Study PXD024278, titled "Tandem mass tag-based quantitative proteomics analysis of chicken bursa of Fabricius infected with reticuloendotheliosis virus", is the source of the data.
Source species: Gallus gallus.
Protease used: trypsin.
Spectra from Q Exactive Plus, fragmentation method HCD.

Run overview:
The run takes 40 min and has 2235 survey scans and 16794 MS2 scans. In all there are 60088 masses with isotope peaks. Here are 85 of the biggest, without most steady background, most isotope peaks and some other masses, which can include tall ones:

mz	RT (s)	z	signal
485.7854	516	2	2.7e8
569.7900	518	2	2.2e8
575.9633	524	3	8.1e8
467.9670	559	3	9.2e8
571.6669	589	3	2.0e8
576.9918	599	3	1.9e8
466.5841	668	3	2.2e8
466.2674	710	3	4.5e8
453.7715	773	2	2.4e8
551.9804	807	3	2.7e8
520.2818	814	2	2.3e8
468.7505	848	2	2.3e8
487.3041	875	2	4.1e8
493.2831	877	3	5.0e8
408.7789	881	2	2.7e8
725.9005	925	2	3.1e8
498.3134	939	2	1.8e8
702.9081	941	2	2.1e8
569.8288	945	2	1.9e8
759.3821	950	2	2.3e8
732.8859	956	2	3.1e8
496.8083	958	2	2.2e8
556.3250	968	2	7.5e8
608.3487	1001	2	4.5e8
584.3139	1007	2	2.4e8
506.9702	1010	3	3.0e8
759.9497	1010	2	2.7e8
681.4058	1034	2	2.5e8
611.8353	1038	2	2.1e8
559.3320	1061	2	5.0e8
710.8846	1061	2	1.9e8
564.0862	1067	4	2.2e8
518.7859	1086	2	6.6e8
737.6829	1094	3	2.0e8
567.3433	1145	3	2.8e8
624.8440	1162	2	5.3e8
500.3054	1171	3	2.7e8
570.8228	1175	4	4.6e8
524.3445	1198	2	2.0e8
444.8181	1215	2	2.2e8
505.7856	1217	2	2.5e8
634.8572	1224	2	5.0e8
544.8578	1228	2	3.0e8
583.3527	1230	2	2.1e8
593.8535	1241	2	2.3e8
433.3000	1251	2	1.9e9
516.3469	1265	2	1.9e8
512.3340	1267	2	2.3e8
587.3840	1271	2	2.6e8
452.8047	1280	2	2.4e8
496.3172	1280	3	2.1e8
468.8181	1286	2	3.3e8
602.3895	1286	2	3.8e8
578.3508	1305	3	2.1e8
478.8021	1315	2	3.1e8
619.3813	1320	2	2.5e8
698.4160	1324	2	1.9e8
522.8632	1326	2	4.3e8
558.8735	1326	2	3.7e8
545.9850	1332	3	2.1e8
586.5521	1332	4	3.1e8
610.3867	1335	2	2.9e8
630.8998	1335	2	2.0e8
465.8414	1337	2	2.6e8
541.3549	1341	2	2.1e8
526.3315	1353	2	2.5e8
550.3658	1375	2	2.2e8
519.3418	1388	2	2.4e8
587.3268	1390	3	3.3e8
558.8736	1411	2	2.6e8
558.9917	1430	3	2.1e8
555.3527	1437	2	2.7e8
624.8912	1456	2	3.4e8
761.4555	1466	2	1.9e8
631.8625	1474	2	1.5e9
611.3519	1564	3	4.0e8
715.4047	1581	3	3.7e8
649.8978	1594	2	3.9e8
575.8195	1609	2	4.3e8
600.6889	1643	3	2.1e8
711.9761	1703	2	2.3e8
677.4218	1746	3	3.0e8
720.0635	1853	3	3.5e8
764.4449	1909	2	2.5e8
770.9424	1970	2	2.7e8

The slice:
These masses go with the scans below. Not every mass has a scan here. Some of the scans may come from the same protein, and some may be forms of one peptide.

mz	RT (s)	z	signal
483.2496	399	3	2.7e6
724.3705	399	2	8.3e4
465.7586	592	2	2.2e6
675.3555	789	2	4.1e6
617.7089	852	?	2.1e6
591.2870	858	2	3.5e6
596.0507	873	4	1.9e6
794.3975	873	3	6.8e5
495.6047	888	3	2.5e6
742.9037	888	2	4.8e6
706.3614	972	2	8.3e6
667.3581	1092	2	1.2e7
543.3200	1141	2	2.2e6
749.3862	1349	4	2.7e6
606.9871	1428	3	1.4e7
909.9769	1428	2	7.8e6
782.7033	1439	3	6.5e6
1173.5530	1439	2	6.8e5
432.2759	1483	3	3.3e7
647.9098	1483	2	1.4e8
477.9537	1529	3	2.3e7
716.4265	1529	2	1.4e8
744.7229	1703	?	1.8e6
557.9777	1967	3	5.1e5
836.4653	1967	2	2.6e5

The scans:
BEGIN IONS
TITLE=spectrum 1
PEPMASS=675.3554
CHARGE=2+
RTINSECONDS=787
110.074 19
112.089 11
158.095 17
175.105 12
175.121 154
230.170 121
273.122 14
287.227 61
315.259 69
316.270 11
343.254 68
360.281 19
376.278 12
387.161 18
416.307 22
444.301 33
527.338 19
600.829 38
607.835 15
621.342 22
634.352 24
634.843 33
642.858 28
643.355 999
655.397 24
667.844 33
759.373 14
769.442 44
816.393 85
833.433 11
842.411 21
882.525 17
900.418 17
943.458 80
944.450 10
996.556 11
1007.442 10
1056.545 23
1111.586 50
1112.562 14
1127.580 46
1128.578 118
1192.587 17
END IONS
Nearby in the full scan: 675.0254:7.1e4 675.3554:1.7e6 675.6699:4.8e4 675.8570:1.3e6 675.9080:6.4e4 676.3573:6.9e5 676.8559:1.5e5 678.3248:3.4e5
Possible peptides:
* [TMT6plex]-LTM[Oxidation]QNLNDR [tentative]
* [TMT6plex]-ITM[Oxidation]QNLNDR [tentative]
Source protein: Keratin 13 (KRT13, A0A8V0ZK24) (or a close relative)
Peak identities for the first candidate: {"643.355": "precursor-CH4SO++", "175.121": "y1+", "230.170": "whole tag", "943.458": "y8-CH4SO+", "315.259": "a1+", "343.254": "b1+", "1111.586": "b8-CH4SO+", "769.442": "b5-CH4SO+", "444.301": "b2+", "655.397": "b4-CH4SO+", "416.307": "a2+", "842.411": "y7-CH4SO+", "527.338": "b3-CH4SO+", "387.161": "y3-NH3+", "882.525": "b6-CH4SO+", "158.095": "y1-NH3+", "759.373": "y6+", "273.122": "y2-NH3+", "833.433": "b5+", "1007.442": "y8+"}

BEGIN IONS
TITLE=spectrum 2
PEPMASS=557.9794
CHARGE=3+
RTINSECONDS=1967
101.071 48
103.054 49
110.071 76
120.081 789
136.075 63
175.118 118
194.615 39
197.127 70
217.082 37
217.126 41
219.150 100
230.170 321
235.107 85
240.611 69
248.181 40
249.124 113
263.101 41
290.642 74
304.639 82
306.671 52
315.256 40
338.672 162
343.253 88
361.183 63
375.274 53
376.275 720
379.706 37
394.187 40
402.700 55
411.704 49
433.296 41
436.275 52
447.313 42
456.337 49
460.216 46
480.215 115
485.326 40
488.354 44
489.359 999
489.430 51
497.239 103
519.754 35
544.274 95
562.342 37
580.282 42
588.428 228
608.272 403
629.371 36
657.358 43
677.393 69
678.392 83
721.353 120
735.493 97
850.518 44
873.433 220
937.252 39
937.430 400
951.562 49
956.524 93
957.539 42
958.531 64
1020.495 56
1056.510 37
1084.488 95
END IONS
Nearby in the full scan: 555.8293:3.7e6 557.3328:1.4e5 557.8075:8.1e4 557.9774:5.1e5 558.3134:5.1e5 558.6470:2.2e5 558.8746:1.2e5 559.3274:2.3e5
Possible peptides:
* [TMT6plex]-CM[Oxidation]QLTDFVLK[TMT6plex] [firm]
Source protein: Large ribosomal subunit protein eL14 (RPL14, A0A8V0Z4Q7)
Peak identities: {"489.359": "y2+", "120.081": "imm(F)", "376.275": "y1+", "608.272": "b3+", "937.430": "b6+", "230.170": "whole tag", "588.428": "y3+", "873.433": "b6-CH4SO+", "721.353": "b4+", "480.215": "b2+", "735.493": "y4+", "544.274": "b3-CH4SO+", "1084.488": "b7+", "235.107": "int(DF-CO)", "1020.495": "b7-CH4SO+", "951.562": "y6+", "101.071": "imm(Q)", "850.518": "y5+", "657.358": "b4-CH4SO+", "580.282": "a3+", "263.101": "int(DF)", "217.082": "int(TD)"}

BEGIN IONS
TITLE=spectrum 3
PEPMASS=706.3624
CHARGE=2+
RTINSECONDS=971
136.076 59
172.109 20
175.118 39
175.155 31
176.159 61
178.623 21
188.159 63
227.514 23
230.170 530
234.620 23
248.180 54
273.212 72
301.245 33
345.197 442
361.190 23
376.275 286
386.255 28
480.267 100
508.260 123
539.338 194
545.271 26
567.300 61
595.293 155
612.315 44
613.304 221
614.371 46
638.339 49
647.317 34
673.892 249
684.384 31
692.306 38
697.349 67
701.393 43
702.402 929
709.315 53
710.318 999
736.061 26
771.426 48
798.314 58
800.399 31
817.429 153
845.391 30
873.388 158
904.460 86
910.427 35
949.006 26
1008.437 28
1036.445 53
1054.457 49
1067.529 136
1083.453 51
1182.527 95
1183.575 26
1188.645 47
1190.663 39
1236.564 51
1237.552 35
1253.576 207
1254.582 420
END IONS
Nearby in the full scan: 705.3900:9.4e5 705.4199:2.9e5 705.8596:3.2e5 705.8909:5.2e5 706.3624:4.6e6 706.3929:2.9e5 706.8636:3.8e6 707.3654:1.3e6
Possible peptides:
* [TMT6plex]-DYSN[Deamidated]YYK[TMT6plex] [firm]
Source protein: Keratin 13 (KRT13, A0A8V0ZK24) (or a close relative)
Peak identities: {"710.318": "b4+", "702.402": "y3+", "230.170": "whole tag", "345.197": "b1+", "376.275": "y1+", "539.338": "y2+", "873.388": "b5+", "595.293": "b3+", "817.429": "y4+", "1067.529": "y6+", "508.260": "b2+", "480.267": "a2+", "904.460": "y5+", "697.349": "precursor-H2O++", "567.300": "a3+", "136.076": "imm(Y)", "1036.445": "b6+", "692.306": "b4-H2O+", "800.399": "y4-NH3+", "845.391": "a5+"}

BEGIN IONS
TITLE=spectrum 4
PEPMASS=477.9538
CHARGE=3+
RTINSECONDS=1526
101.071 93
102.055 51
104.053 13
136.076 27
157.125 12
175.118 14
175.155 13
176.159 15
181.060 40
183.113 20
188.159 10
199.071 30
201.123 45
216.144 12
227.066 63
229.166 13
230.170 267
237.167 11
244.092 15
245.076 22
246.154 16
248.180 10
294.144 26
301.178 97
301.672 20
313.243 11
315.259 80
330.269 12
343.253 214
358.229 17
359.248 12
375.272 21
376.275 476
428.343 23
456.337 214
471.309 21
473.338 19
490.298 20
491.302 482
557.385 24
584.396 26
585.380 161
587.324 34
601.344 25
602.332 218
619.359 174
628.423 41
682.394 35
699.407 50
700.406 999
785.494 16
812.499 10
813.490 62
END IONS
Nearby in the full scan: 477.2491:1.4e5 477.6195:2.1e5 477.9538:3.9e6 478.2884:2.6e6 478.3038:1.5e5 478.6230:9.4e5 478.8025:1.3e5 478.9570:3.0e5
Possible peptides:
* [TMT6plex]-IIEDLQDK[TMT6plex] [firm]
Source protein: Keratin 13 (KRT13, A0A8V0ZK24) (or a close relative)
Peak identities: {"700.406": "b4+", "491.302": "y2+", "376.275": "y1+", "230.170": "whole tag", "602.332": "y3-NH3+", "343.253": "b1+", "456.337": "b2+", "619.359": "y3+", "585.380": "b3+", "301.178": "y3-H2O++", "101.071": "imm(Q)", "315.259": "a1+", "227.066": "int(ED-H2O)", "813.490": "b5+", "102.055": "imm(E)", "682.394": "b4-H2O+", "601.344": "y3-H2O+", "557.385": "a3+", "428.343": "a2+", "245.076": "int(ED)", "301.672": "y3-NH3++", "785.494": "a5+", "246.154": "y2++", "244.092": "int(QD)", "359.248": "y1-NH3+"}

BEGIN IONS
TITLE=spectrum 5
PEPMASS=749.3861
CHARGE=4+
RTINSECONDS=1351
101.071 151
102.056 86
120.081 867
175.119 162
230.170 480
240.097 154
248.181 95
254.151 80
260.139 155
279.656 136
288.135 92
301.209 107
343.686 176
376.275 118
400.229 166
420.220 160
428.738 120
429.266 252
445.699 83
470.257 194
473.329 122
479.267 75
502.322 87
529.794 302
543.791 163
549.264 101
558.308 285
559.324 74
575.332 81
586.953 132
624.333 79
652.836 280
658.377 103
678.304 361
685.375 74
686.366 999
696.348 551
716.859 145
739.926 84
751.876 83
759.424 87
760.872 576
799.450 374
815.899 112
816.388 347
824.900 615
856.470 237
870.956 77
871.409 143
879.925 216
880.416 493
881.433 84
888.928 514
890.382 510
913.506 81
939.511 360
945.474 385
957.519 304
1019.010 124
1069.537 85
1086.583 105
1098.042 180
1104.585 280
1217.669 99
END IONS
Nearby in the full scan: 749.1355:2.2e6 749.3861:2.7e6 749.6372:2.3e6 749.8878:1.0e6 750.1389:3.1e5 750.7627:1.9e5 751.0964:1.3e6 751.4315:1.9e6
Possible peptides:
* [TMT6plex]-AQEQIGTFIQQESGK[TMT6plex]PDEESSAR with an M+1 precursor [firm]
Source protein: Protein transport protein sec16 (SEC16A, A0A8V1A7G0)
Peak identities: {"686.366": "b4+", "120.081": "imm(F)", "824.900": "y13++", "760.872": "y12++", "696.348": "y11++", "888.928": "y14++", "890.382": "y8+", "880.416": "y14-NH3++", "230.170": "whole tag", "945.474": "y15++", "799.450": "b5+", "678.304": "y6+", "939.511": "b7-H2O+", "816.388": "y13-NH3++", "957.519": "b7+", "558.308": "b3+", "1104.585": "b8+", "652.836": "y10++", "429.266": "b2+", "856.470": "b6+", "879.925": "y14-H2O++", "1098.042": "y18++", "175.119": "y1+", "420.220": "y4+", "101.071": "imm(Q)", "1019.010": "y16++", "815.899": "y13-H2O++", "301.209": "b1+", "1086.583": "b8-H2O+", "549.264": "y5+", "1217.669": "b9+", "102.056": "imm(E)", "1069.537": "y17++", "445.699": "y8++", "751.876": "y12-H2O++"}

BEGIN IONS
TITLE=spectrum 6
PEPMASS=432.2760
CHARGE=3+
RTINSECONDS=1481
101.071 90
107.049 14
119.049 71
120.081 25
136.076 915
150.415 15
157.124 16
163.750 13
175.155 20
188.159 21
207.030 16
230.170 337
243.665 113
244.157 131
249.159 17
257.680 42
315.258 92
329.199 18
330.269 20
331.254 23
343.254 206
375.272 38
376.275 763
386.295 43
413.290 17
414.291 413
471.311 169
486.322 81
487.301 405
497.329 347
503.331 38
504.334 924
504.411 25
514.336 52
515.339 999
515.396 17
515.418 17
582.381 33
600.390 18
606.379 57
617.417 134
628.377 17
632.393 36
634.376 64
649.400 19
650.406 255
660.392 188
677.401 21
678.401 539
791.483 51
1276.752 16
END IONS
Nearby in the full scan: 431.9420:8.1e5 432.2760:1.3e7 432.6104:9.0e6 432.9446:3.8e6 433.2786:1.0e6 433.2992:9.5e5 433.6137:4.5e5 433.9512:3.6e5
Possible peptides:
* [TMT6plex]-LATYLQK[TMT6plex] [firm]
Source protein: Keratin 13 (KRT13, A0A8V0ZK24) (or a close relative)
Peak identities: {"515.339": "b3+", "504.334": "y2+", "136.076": "imm(Y)", "376.275": "y1+", "678.401": "b4+", "414.291": "b2+", "497.329": "b3-H2O+", "230.170": "whole tag", "650.406": "a4+", "343.254": "b1+", "660.392": "b4-H2O+", "617.417": "y3+", "244.157": "y2-NH3++", "315.258": "a1+", "101.071": "imm(Q)", "486.322": "y2-H2O+", "791.483": "b5+", "386.295": "a2+", "600.390": "y3-NH3+"}

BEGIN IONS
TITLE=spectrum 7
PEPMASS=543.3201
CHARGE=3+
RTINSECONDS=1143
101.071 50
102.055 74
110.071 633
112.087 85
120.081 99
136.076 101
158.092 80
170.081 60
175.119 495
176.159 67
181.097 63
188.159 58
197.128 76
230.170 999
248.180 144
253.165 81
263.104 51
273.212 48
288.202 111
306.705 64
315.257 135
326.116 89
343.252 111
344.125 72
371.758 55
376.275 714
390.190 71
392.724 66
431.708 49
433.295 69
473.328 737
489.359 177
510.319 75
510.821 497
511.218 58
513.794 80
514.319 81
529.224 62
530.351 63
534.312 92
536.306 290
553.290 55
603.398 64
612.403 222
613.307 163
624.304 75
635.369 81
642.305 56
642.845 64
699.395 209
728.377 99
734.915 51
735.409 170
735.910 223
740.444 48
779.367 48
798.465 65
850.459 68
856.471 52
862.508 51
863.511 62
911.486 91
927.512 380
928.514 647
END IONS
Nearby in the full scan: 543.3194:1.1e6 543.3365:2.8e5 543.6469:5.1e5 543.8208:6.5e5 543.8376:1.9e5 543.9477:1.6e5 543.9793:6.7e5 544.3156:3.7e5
Possible peptides: no reliable match

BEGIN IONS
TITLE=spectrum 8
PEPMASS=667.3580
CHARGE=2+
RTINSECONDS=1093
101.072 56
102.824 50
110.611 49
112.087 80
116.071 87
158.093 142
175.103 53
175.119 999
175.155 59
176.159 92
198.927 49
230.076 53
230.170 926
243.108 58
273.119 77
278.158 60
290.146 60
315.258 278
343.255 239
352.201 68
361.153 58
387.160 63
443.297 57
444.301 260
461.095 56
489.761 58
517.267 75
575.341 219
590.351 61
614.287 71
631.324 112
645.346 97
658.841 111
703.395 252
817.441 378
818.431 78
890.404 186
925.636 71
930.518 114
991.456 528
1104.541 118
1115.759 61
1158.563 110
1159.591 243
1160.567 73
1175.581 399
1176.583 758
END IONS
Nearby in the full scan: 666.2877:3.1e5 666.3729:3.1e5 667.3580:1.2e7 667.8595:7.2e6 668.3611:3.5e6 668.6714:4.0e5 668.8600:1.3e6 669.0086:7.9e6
Possible peptides:
* [TMT6plex]-LTMQNLNDR [tentative]
* [TMT6plex]-ITMQNLNDR [tentative]
Source protein: Keratin 13 (KRT13, A0A8V0ZK24) (or a close relative)
Peak identities for the first candidate: {"175.119": "y1+", "230.170": "whole tag", "991.456": "y8+", "817.441": "b5+", "315.258": "a1+", "444.301": "b2+", "703.395": "b4+", "1159.591": "b8+", "343.255": "b1+", "575.341": "b3+", "890.404": "y7+", "158.093": "y1-NH3+", "930.518": "b6+", "631.324": "y5+", "658.841": "precursor-NH3++", "112.087": "imm(R-NH3)", "273.119": "y2-NH3+", "517.267": "y4+", "614.287": "y5-NH3+", "387.160": "y3-NH3+", "290.146": "y2+", "361.153": "int(TMQ)", "243.108": "int(QN)", "101.072": "imm(Q)", "230.076": "int(ND)"}

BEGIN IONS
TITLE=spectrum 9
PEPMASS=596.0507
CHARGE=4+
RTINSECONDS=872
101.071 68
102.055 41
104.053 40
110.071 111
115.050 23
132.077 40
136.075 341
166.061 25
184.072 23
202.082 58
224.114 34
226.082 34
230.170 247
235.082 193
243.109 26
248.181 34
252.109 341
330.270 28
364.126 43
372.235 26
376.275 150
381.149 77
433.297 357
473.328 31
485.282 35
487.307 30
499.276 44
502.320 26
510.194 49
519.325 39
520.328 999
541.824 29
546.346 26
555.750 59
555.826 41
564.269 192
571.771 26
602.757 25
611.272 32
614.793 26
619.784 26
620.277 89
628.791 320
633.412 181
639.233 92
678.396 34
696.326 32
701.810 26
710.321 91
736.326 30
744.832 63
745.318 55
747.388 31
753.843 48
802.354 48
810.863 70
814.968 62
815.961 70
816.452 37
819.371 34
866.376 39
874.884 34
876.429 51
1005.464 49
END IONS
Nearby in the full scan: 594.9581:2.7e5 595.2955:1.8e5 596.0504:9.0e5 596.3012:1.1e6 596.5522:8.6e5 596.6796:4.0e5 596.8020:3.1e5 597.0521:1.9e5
Possible peptides:
* NHEEEMK[TMT6plex]EYSNQLSGK[TMT6plex] [firm]
Source protein: Keratin 13 (KRT13, A0A8V0ZK24) (or a close relative)
Peak identities: {"520.328": "y3+", "433.297": "y2+", "136.075": "imm(Y)", "252.109": "b2+", "628.791": "b8++", "230.170": "whole tag", "235.082": "b2-NH3+", "564.269": "b7++", "633.412": "y4+", "376.275": "y1+", "110.071": "imm(H)", "639.233": "b5+", "710.321": "b9++", "620.277": "b8-NH3++", "381.149": "b3+", "810.863": "b11++", "101.071": "imm(Q)", "744.832": "b10-H2O++", "202.082": "int(SN)", "745.318": "b10-NH3++", "510.194": "b4+", "753.843": "b10++", "802.354": "b11-NH3++", "364.126": "b3-NH3+", "102.055": "imm(E)", "104.053": "imm(M)", "866.376": "b12-NH3++", "874.884": "b12++", "224.114": "a2+", "747.388": "int(EEMK[TMT6plex])", "487.307": "int(K[TMT6plex]E)", "619.784": "b8-H2O++", "372.235": "y5-H2O++", "243.109": "int(NQ)", "701.810": "b9-NH3++", "502.320": "y3-H2O+", "184.072": "int(SN-H2O)"}

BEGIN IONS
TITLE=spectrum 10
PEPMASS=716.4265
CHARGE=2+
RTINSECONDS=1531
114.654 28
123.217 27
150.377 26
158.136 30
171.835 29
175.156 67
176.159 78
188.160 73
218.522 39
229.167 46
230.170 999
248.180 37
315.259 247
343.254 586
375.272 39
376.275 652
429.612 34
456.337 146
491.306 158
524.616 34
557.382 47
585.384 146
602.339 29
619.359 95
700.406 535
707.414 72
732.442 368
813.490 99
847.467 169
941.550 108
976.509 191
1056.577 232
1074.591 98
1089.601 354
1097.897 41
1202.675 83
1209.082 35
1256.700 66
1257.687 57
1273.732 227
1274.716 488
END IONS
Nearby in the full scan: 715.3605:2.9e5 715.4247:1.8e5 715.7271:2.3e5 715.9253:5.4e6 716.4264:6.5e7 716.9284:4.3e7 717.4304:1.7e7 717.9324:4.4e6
The same neutral mass as scan 4, in a different charge state and at about the same time. Shared peaks include scan 4's b1+, b2+, b3+, b4+, b5+, y1+, y2+ and y3+.
Possible peptides:
* [TMT6plex]-IIEDLQDK[TMT6plex] [firm]
Source protein: Keratin 13 (KRT13, A0A8V0ZK24) (or a close relative)
Peak identities: {"230.170": "whole tag", "376.275": "y1+", "343.254": "b1+", "700.406": "b4+", "732.442": "y4+", "1089.601": "y7+", "315.259": "a1+", "1056.577": "b7+", "976.509": "y6+", "847.467": "y5+", "491.306": "y2+", "456.337": "b2+", "585.384": "b3+", "941.550": "b6+", "813.490": "b5+", "619.359": "y3+", "707.414": "precursor-H2O++", "557.382": "a3+", "602.339": "y3-NH3+"}

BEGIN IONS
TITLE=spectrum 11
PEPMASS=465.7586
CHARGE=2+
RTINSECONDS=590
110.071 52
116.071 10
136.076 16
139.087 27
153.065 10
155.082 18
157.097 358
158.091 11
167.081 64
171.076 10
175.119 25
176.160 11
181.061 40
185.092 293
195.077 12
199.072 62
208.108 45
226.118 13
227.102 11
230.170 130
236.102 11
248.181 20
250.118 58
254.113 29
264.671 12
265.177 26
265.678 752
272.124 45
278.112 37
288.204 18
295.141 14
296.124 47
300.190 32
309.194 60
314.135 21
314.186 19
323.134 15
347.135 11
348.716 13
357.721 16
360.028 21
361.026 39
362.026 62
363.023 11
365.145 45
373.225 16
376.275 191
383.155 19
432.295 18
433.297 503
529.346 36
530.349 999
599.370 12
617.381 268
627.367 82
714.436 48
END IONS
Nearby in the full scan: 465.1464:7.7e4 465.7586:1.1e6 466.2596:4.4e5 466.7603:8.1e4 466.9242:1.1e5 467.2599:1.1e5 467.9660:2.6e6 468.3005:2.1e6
Possible peptides:
* [Acetyl]-SSPSPGK[TMT6plex] [firm]
Source protein: Ubiquitin-conjugating enzyme E2 H (UBE2H, A0A8V0XST2)
Peak identities: {"530.349": "y3+", "433.297": "y2+", "157.097": "int(SP-CO)", "185.092": "int(SP)", "617.381": "y4+", "376.275": "y1+", "230.170": "whole tag", "167.081": "int(SP-H2O)", "199.072": "b2-H2O+", "309.194": "y4++", "714.436": "y5+", "296.124": "b3-H2O+", "272.124": "int(SPS)", "300.190": "y4-H2O++", "254.113": "int(SPS-H2O)", "314.135": "b3+", "383.155": "b4-H2O+", "155.082": "int(PG)", "357.721": "y5++", "348.716": "y5-H2O++", "599.370": "y4-H2O+"}

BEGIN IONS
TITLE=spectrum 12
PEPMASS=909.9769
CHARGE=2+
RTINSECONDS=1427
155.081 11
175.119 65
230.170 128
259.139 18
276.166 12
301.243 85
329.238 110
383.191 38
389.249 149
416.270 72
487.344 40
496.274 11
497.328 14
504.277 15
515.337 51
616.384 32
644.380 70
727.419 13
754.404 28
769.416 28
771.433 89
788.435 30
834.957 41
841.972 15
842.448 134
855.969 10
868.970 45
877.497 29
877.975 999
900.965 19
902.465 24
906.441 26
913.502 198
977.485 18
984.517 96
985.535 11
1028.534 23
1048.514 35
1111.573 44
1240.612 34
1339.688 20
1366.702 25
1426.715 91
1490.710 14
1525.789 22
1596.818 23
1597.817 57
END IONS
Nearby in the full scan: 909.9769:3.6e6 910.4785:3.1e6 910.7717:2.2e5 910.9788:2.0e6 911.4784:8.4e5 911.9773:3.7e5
Possible peptides:
* [TMT6plex]-VSVEM[Oxidation]DAAPGIDLTR [firm]
Source protein: Keratin 13 (KRT13, A0A8V0ZK24) (or a close relative)
Peak identities: {"877.975": "precursor-CH4SO++", "913.502": "y9+", "389.249": "y3+", "842.448": "b6-CH4SO+", "230.170": "whole tag", "329.238": "b1+", "984.517": "b8-CH4SO+", "1426.715": "y14-CH4SO+", "771.433": "y7+", "301.243": "a1+", "416.270": "b2+", "644.380": "b4+", "175.119": "y1+", "515.337": "b3+", "1111.573": "y11-CH4SO+", "487.344": "a3+", "383.191": "int(PGID)", "1048.514": "b8+", "1240.612": "y12-CH4SO+", "616.384": "a4+", "754.404": "y7-NH3+", "906.441": "b6+", "1366.702": "b12-CH4SO+", "1028.534": "y10+", "1339.688": "y13-CH4SO+", "900.965": "precursor-H2O++", "259.139": "y2-NH3+", "977.485": "b7+", "504.277": "y4+", "497.328": "b3-H2O+", "1490.710": "y14+", "727.419": "b5-CH4SO+", "276.166": "y2+", "496.274": "int(PGIDL)"}

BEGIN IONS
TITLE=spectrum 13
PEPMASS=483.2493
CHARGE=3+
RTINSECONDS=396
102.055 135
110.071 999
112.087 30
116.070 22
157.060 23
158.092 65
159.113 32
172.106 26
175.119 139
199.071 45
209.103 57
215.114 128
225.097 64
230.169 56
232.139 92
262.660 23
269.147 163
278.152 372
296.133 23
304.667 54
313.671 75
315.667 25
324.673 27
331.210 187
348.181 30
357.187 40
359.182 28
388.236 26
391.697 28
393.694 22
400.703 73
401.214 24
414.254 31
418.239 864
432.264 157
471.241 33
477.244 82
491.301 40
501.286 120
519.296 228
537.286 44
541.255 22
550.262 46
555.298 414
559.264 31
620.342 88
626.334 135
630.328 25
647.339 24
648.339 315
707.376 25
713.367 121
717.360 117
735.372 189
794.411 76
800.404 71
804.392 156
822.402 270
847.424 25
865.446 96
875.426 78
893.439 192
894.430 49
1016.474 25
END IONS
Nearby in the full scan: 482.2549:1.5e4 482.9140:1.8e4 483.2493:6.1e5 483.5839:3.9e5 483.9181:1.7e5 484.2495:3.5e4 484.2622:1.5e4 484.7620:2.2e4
Possible peptides:
* [TMT6plex]-TTSESSAHSVGR [firm]
Source protein: Protein transport protein sec16 (SEC16A, A0A8V1A7G0)
Peak identities: {"110.071": "imm(H)", "418.239": "y4+", "555.298": "y5+", "278.152": "y5++", "648.339": "b4+", "822.402": "b6+", "519.296": "b3+", "893.439": "b7+", "735.372": "b5+", "331.210": "y3+", "269.147": "y5-H2O++", "432.264": "b2+", "804.392": "b6-H2O+", "175.119": "y1+", "102.055": "imm(E)", "626.334": "y6+", "215.114": "y2-NH3+", "713.367": "y7+", "501.286": "b3-H2O+", "717.360": "b5-H2O+", "865.446": "a7+", "232.139": "y2+", "620.342": "a4+", "477.244": "precursor-H2O+++", "875.426": "b7-H2O+", "794.411": "a6+", "313.671": "y6++", "400.703": "y8++", "800.404": "y8+", "158.092": "y1-NH3+", "225.097": "int(HS)", "209.103": "int(AH)", "230.169": "whole tag", "304.667": "y6-H2O++", "550.262": "b9-H2O++", "537.286": "y5-H2O+", "491.301": "a3+", "357.187": "y7++", "559.264": "b9++", "414.254": "b2-H2O+", "348.181": "y7-H2O++", "112.087": "imm(R-NH3)", "391.697": "y8-H2O++", "630.328": "b4-H2O+", "707.376": "a5+", "1016.474": "y10+", "401.214": "y4-NH3+", "296.133": "int(SAH)"}

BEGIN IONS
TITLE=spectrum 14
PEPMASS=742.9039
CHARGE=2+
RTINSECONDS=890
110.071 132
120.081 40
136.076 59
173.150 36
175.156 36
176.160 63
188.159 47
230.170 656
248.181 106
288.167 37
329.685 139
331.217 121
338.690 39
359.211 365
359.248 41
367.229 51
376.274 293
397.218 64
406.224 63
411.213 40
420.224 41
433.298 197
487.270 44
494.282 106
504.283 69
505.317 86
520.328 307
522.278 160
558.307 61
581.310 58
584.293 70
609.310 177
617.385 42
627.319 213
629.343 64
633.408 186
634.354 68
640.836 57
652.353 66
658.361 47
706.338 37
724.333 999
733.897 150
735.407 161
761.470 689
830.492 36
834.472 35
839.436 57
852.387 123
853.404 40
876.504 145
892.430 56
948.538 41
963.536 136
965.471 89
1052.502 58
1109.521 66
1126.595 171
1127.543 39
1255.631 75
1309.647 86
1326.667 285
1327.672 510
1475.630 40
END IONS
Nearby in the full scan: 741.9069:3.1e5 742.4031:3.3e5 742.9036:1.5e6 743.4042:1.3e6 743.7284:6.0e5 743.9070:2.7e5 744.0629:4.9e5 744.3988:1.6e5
Compared with scan 9, this peptide measures about 896.38 Da lighter. Shared peaks include that scan's y1+, y2+, y3+ and y4+.
Possible peptides:
* [TMT6plex]-EYSN[Deamidated]QLSGK[TMT6plex] [firm]
Source protein: Keratin 13 (KRT13, A0A8V0ZK24) (or a close relative)
Peak identities: {"724.333": "b4+", "761.470": "y5+", "230.170": "whole tag", "359.211": "b1+", "520.328": "y3+", "376.274": "y1+", "433.298": "y2+", "633.408": "y4+", "609.310": "b3+", "1126.595": "y8+", "522.278": "b2+", "733.897": "precursor-H2O++", "876.504": "y6+", "963.536": "y7+", "852.387": "b5+", "331.217": "a1+", "494.282": "a2+", "965.471": "b6+", "1109.521": "b8+", "136.076": "imm(Y)", "1052.502": "b7+", "581.310": "a3+", "359.248": "y1-NH3+", "706.338": "b4-H2O+"}

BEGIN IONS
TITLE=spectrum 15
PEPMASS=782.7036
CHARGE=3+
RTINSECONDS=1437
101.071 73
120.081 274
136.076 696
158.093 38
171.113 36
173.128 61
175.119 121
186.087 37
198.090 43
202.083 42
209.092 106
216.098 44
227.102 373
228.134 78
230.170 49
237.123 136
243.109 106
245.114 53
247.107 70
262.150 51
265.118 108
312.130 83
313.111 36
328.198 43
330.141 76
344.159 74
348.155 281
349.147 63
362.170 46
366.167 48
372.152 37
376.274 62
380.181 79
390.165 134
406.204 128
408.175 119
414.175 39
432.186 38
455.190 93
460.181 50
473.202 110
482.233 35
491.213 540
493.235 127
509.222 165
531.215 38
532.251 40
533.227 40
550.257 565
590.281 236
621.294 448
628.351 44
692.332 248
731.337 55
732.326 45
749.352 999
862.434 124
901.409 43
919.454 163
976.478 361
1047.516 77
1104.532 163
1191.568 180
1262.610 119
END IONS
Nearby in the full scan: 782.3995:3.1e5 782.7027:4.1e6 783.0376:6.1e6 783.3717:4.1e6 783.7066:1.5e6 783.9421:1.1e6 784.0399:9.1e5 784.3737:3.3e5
Possible peptides:
* [Acetyl]-TTYTVQNSFASGAGGLGAAGSGSSR [firm]
Source protein: Keratin 13 (KRT13, A0A8V0ZK24) (or a close relative)
Peak identities: {"749.352": "y9+", "136.076": "imm(Y)", "550.257": "y6+", "491.213": "b4-H2O+", "621.294": "y7+", "227.102": "b2-H2O+", "976.478": "y12+", "348.155": "int(TYT-H2O)", "120.081": "imm(F)", "692.332": "y8+", "590.281": "b5-H2O+", "1191.568": "y15+", "509.222": "b4+", "1104.532": "y14+", "919.454": "y11+", "237.123": "int(TY-CO)", "390.165": "b3-H2O+", "406.204": "y4+", "493.235": "y5+", "862.434": "y10+", "175.119": "y1+", "408.175": "b3+", "1262.610": "y16+", "265.118": "int(TY)", "243.109": "int(QN)", "312.130": "int(QNS-H2O)", "380.181": "a3+", "228.134": "int(VQ)", "1047.516": "y13+", "330.141": "int(QNS)", "101.071": "imm(Q)", "247.107": "int(TY-H2O)", "349.147": "int(NSF)", "731.337": "y9-H2O+", "245.114": "b2+", "262.150": "y2+", "366.167": "int(TYT)", "732.326": "y9-NH3+", "216.098": "int(ASG)", "202.083": "int(NS)", "533.227": "y6-NH3+", "532.251": "y6-H2O+", "158.093": "y1-NH3+", "186.087": "int(GAG)", "171.113": "int(GL)"}

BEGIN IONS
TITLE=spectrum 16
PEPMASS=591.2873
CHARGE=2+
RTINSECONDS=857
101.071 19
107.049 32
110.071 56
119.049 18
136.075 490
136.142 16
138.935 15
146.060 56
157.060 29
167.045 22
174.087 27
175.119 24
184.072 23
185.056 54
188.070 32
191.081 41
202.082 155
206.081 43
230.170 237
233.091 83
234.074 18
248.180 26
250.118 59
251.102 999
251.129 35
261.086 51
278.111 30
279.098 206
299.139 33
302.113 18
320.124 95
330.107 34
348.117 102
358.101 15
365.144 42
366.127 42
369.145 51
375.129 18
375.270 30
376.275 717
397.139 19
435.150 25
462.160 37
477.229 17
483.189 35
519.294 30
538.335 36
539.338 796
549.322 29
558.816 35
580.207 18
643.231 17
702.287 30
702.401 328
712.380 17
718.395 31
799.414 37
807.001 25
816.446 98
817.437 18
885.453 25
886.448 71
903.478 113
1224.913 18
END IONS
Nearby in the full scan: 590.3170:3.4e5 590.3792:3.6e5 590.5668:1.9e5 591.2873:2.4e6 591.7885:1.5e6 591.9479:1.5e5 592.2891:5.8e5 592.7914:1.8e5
Relative to scan 3, this peptide measures about 230.15 Da lighter. Shared peaks include scan 3's y1+, y2+ and y3+. Shifted by that mass: scan 3's b5+ to 643.231.
Possible peptides:
* DYSNYYK[TMT6plex] [firm]
Source protein: Keratin 13 (KRT13, A0A8V0ZK24) (or a close relative)
Peak identities: {"251.102": "a2+", "539.338": "y2+", "376.275": "y1+", "136.075": "imm(Y)", "702.401": "y3+", "230.170": "whole tag", "279.098": "b2+", "202.082": "int(SN)", "903.478": "y5+", "348.117": "b3-H2O+", "816.446": "y4+", "886.448": "y5-NH3+", "250.118": "int(NY-CO)", "261.086": "b2-H2O+", "366.127": "b3+", "365.144": "int(YSN)", "799.414": "y4-NH3+", "462.160": "b4-H2O+", "278.111": "int(NY)", "174.087": "int(SN-CO)", "885.453": "y5-H2O+", "184.072": "int(SN-H2O)", "643.231": "b5+"}

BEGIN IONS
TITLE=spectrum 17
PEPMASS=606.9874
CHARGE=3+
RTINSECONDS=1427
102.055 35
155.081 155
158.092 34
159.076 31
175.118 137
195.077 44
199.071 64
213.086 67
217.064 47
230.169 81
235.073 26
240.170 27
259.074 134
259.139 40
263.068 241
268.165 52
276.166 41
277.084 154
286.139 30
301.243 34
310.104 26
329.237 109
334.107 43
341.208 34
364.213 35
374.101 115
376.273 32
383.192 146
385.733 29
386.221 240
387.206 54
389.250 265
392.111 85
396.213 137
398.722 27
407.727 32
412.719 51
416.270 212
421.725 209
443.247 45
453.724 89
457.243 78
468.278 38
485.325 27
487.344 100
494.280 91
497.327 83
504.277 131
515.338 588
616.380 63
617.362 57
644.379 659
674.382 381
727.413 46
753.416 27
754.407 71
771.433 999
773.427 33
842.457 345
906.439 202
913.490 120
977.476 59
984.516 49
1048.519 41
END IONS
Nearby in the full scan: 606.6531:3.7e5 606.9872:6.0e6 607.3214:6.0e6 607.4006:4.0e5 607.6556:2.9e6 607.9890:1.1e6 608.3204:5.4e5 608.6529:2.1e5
Same neutral mass as scan 12, in a different charge state and at about the same time. Recurring here: that scan's b6+, b7+, b8+, y1+, y2+, y3+, y4+ and y7+.
Possible peptides:
* [TMT6plex]-VSVEM[Oxidation]DAAPGIDLTR [firm]
Source protein: Keratin 13 (KRT13, A0A8V0ZK24) (or a close relative)
Peak identities: {"771.433": "y7+", "644.379": "b4+", "515.338": "b3+", "674.382": "y6+", "389.250": "y3+", "263.068": "int(M[Oxidation]D)", "386.221": "y7++", "416.270": "b2+", "906.439": "b6+", "155.081": "int(PG)", "277.084": "int(EM[Oxidation])", "383.192": "int(PGID)", "175.118": "y1+", "259.074": "int(EM[Oxidation]-H2O)", "504.277": "y4+", "374.101": "int(EM[Oxidation]D-H2O)", "329.237": "b1+", "487.344": "a3+", "392.111": "int(EM[Oxidation]D)", "497.327": "b3-H2O+", "230.169": "whole tag", "754.407": "y7-NH3+", "977.476": "b7+", "617.362": "y5+", "268.165": "int(PGI)", "984.516": "b8-CH4SO+", "727.413": "b5-CH4SO+", "443.247": "int(IDLT)", "334.107": "int(M[Oxidation]DA)", "1048.519": "b8+", "276.166": "y2+", "259.139": "y2-NH3+", "102.055": "imm(E)", "158.092": "y1-NH3+", "301.243": "a1+", "286.139": "int(GID)", "753.416": "y7-H2O+", "235.073": "int(M[Oxidation]D-CO)"}

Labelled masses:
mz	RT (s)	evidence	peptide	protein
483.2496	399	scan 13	[TMT6plex]-TTSESSAHSVGR	SEC16A
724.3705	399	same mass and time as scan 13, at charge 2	[TMT6plex]-TTSESSAHSVGR	SEC16A
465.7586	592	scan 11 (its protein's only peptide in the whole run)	[Acetyl]-SSPSPGK[TMT6plex]	UBE2H (rests on one peptide)
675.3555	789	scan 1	[TMT6plex]-LTM[Oxidation]QNLNDR (I or L uncertain)	KRT13 (or a close relative)
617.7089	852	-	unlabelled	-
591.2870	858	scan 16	DYSNYYK[TMT6plex]	KRT13 (or a close relative)
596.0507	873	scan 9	NHEEEMK[TMT6plex]EYSNQLSGK[TMT6plex]	KRT13 (or a close relative)
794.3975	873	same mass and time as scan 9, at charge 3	NHEEEMK[TMT6plex]EYSNQLSGK[TMT6plex]	KRT13 (or a close relative)
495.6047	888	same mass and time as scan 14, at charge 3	[TMT6plex]-EYSN[Deamidated]QLSGK[TMT6plex]	KRT13 (or a close relative)
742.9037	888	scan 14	[TMT6plex]-EYSN[Deamidated]QLSGK[TMT6plex]	KRT13 (or a close relative)
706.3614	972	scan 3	[TMT6plex]-DYSN[Deamidated]YYK[TMT6plex]	KRT13 (or a close relative)
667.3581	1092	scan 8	[TMT6plex]-LTMQNLNDR (I or L uncertain)	KRT13 (or a close relative)
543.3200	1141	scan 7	unlabelled	-
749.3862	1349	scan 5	[TMT6plex]-AQEQIGTFIQQESGK[TMT6plex]PDEESSAR with an M+1 precursor	SEC16A
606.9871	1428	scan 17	[TMT6plex]-VSVEM[Oxidation]DAAPGIDLTR	KRT13 (or a close relative)
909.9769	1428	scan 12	[TMT6plex]-VSVEM[Oxidation]DAAPGIDLTR	KRT13 (or a close relative)
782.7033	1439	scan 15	[Acetyl]-TTYTVQNSFASGAGGLGAAGSGSSR	KRT13 (or a close relative)
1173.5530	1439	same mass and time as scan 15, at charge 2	[Acetyl]-TTYTVQNSFASGAGGLGAAGSGSSR	KRT13 (or a close relative)
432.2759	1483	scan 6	[TMT6plex]-LATYLQK[TMT6plex]	KRT13 (or a close relative)
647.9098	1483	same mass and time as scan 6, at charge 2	[TMT6plex]-LATYLQK[TMT6plex]	KRT13 (or a close relative)
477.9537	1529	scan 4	[TMT6plex]-IIEDLQDK[TMT6plex]	KRT13 (or a close relative)
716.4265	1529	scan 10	[TMT6plex]-IIEDLQDK[TMT6plex]	KRT13 (or a close relative)
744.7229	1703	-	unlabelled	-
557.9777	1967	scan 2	[TMT6plex]-CM[Oxidation]QLTDFVLK[TMT6plex]	RPL14
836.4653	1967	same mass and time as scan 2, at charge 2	[TMT6plex]-CM[Oxidation]QLTDFVLK[TMT6plex]	RPL14

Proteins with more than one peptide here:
- Scans 1, 3, 4, 6, 8, 9, 10, 12, 14, 15, 16 and 17: 8 peptides of Keratin 13 (KRT13, A0A8V0ZK24). These scans cover residues 2-26, 121-136, 166-180 and 257-287 of its 465 residues.
- Scans 5 and 13: 2 peptides of Protein transport protein sec16 (SEC16A, A0A8V1A7G0). These scans cover residues 570-592 and 2158-2169 of its 2456 residues.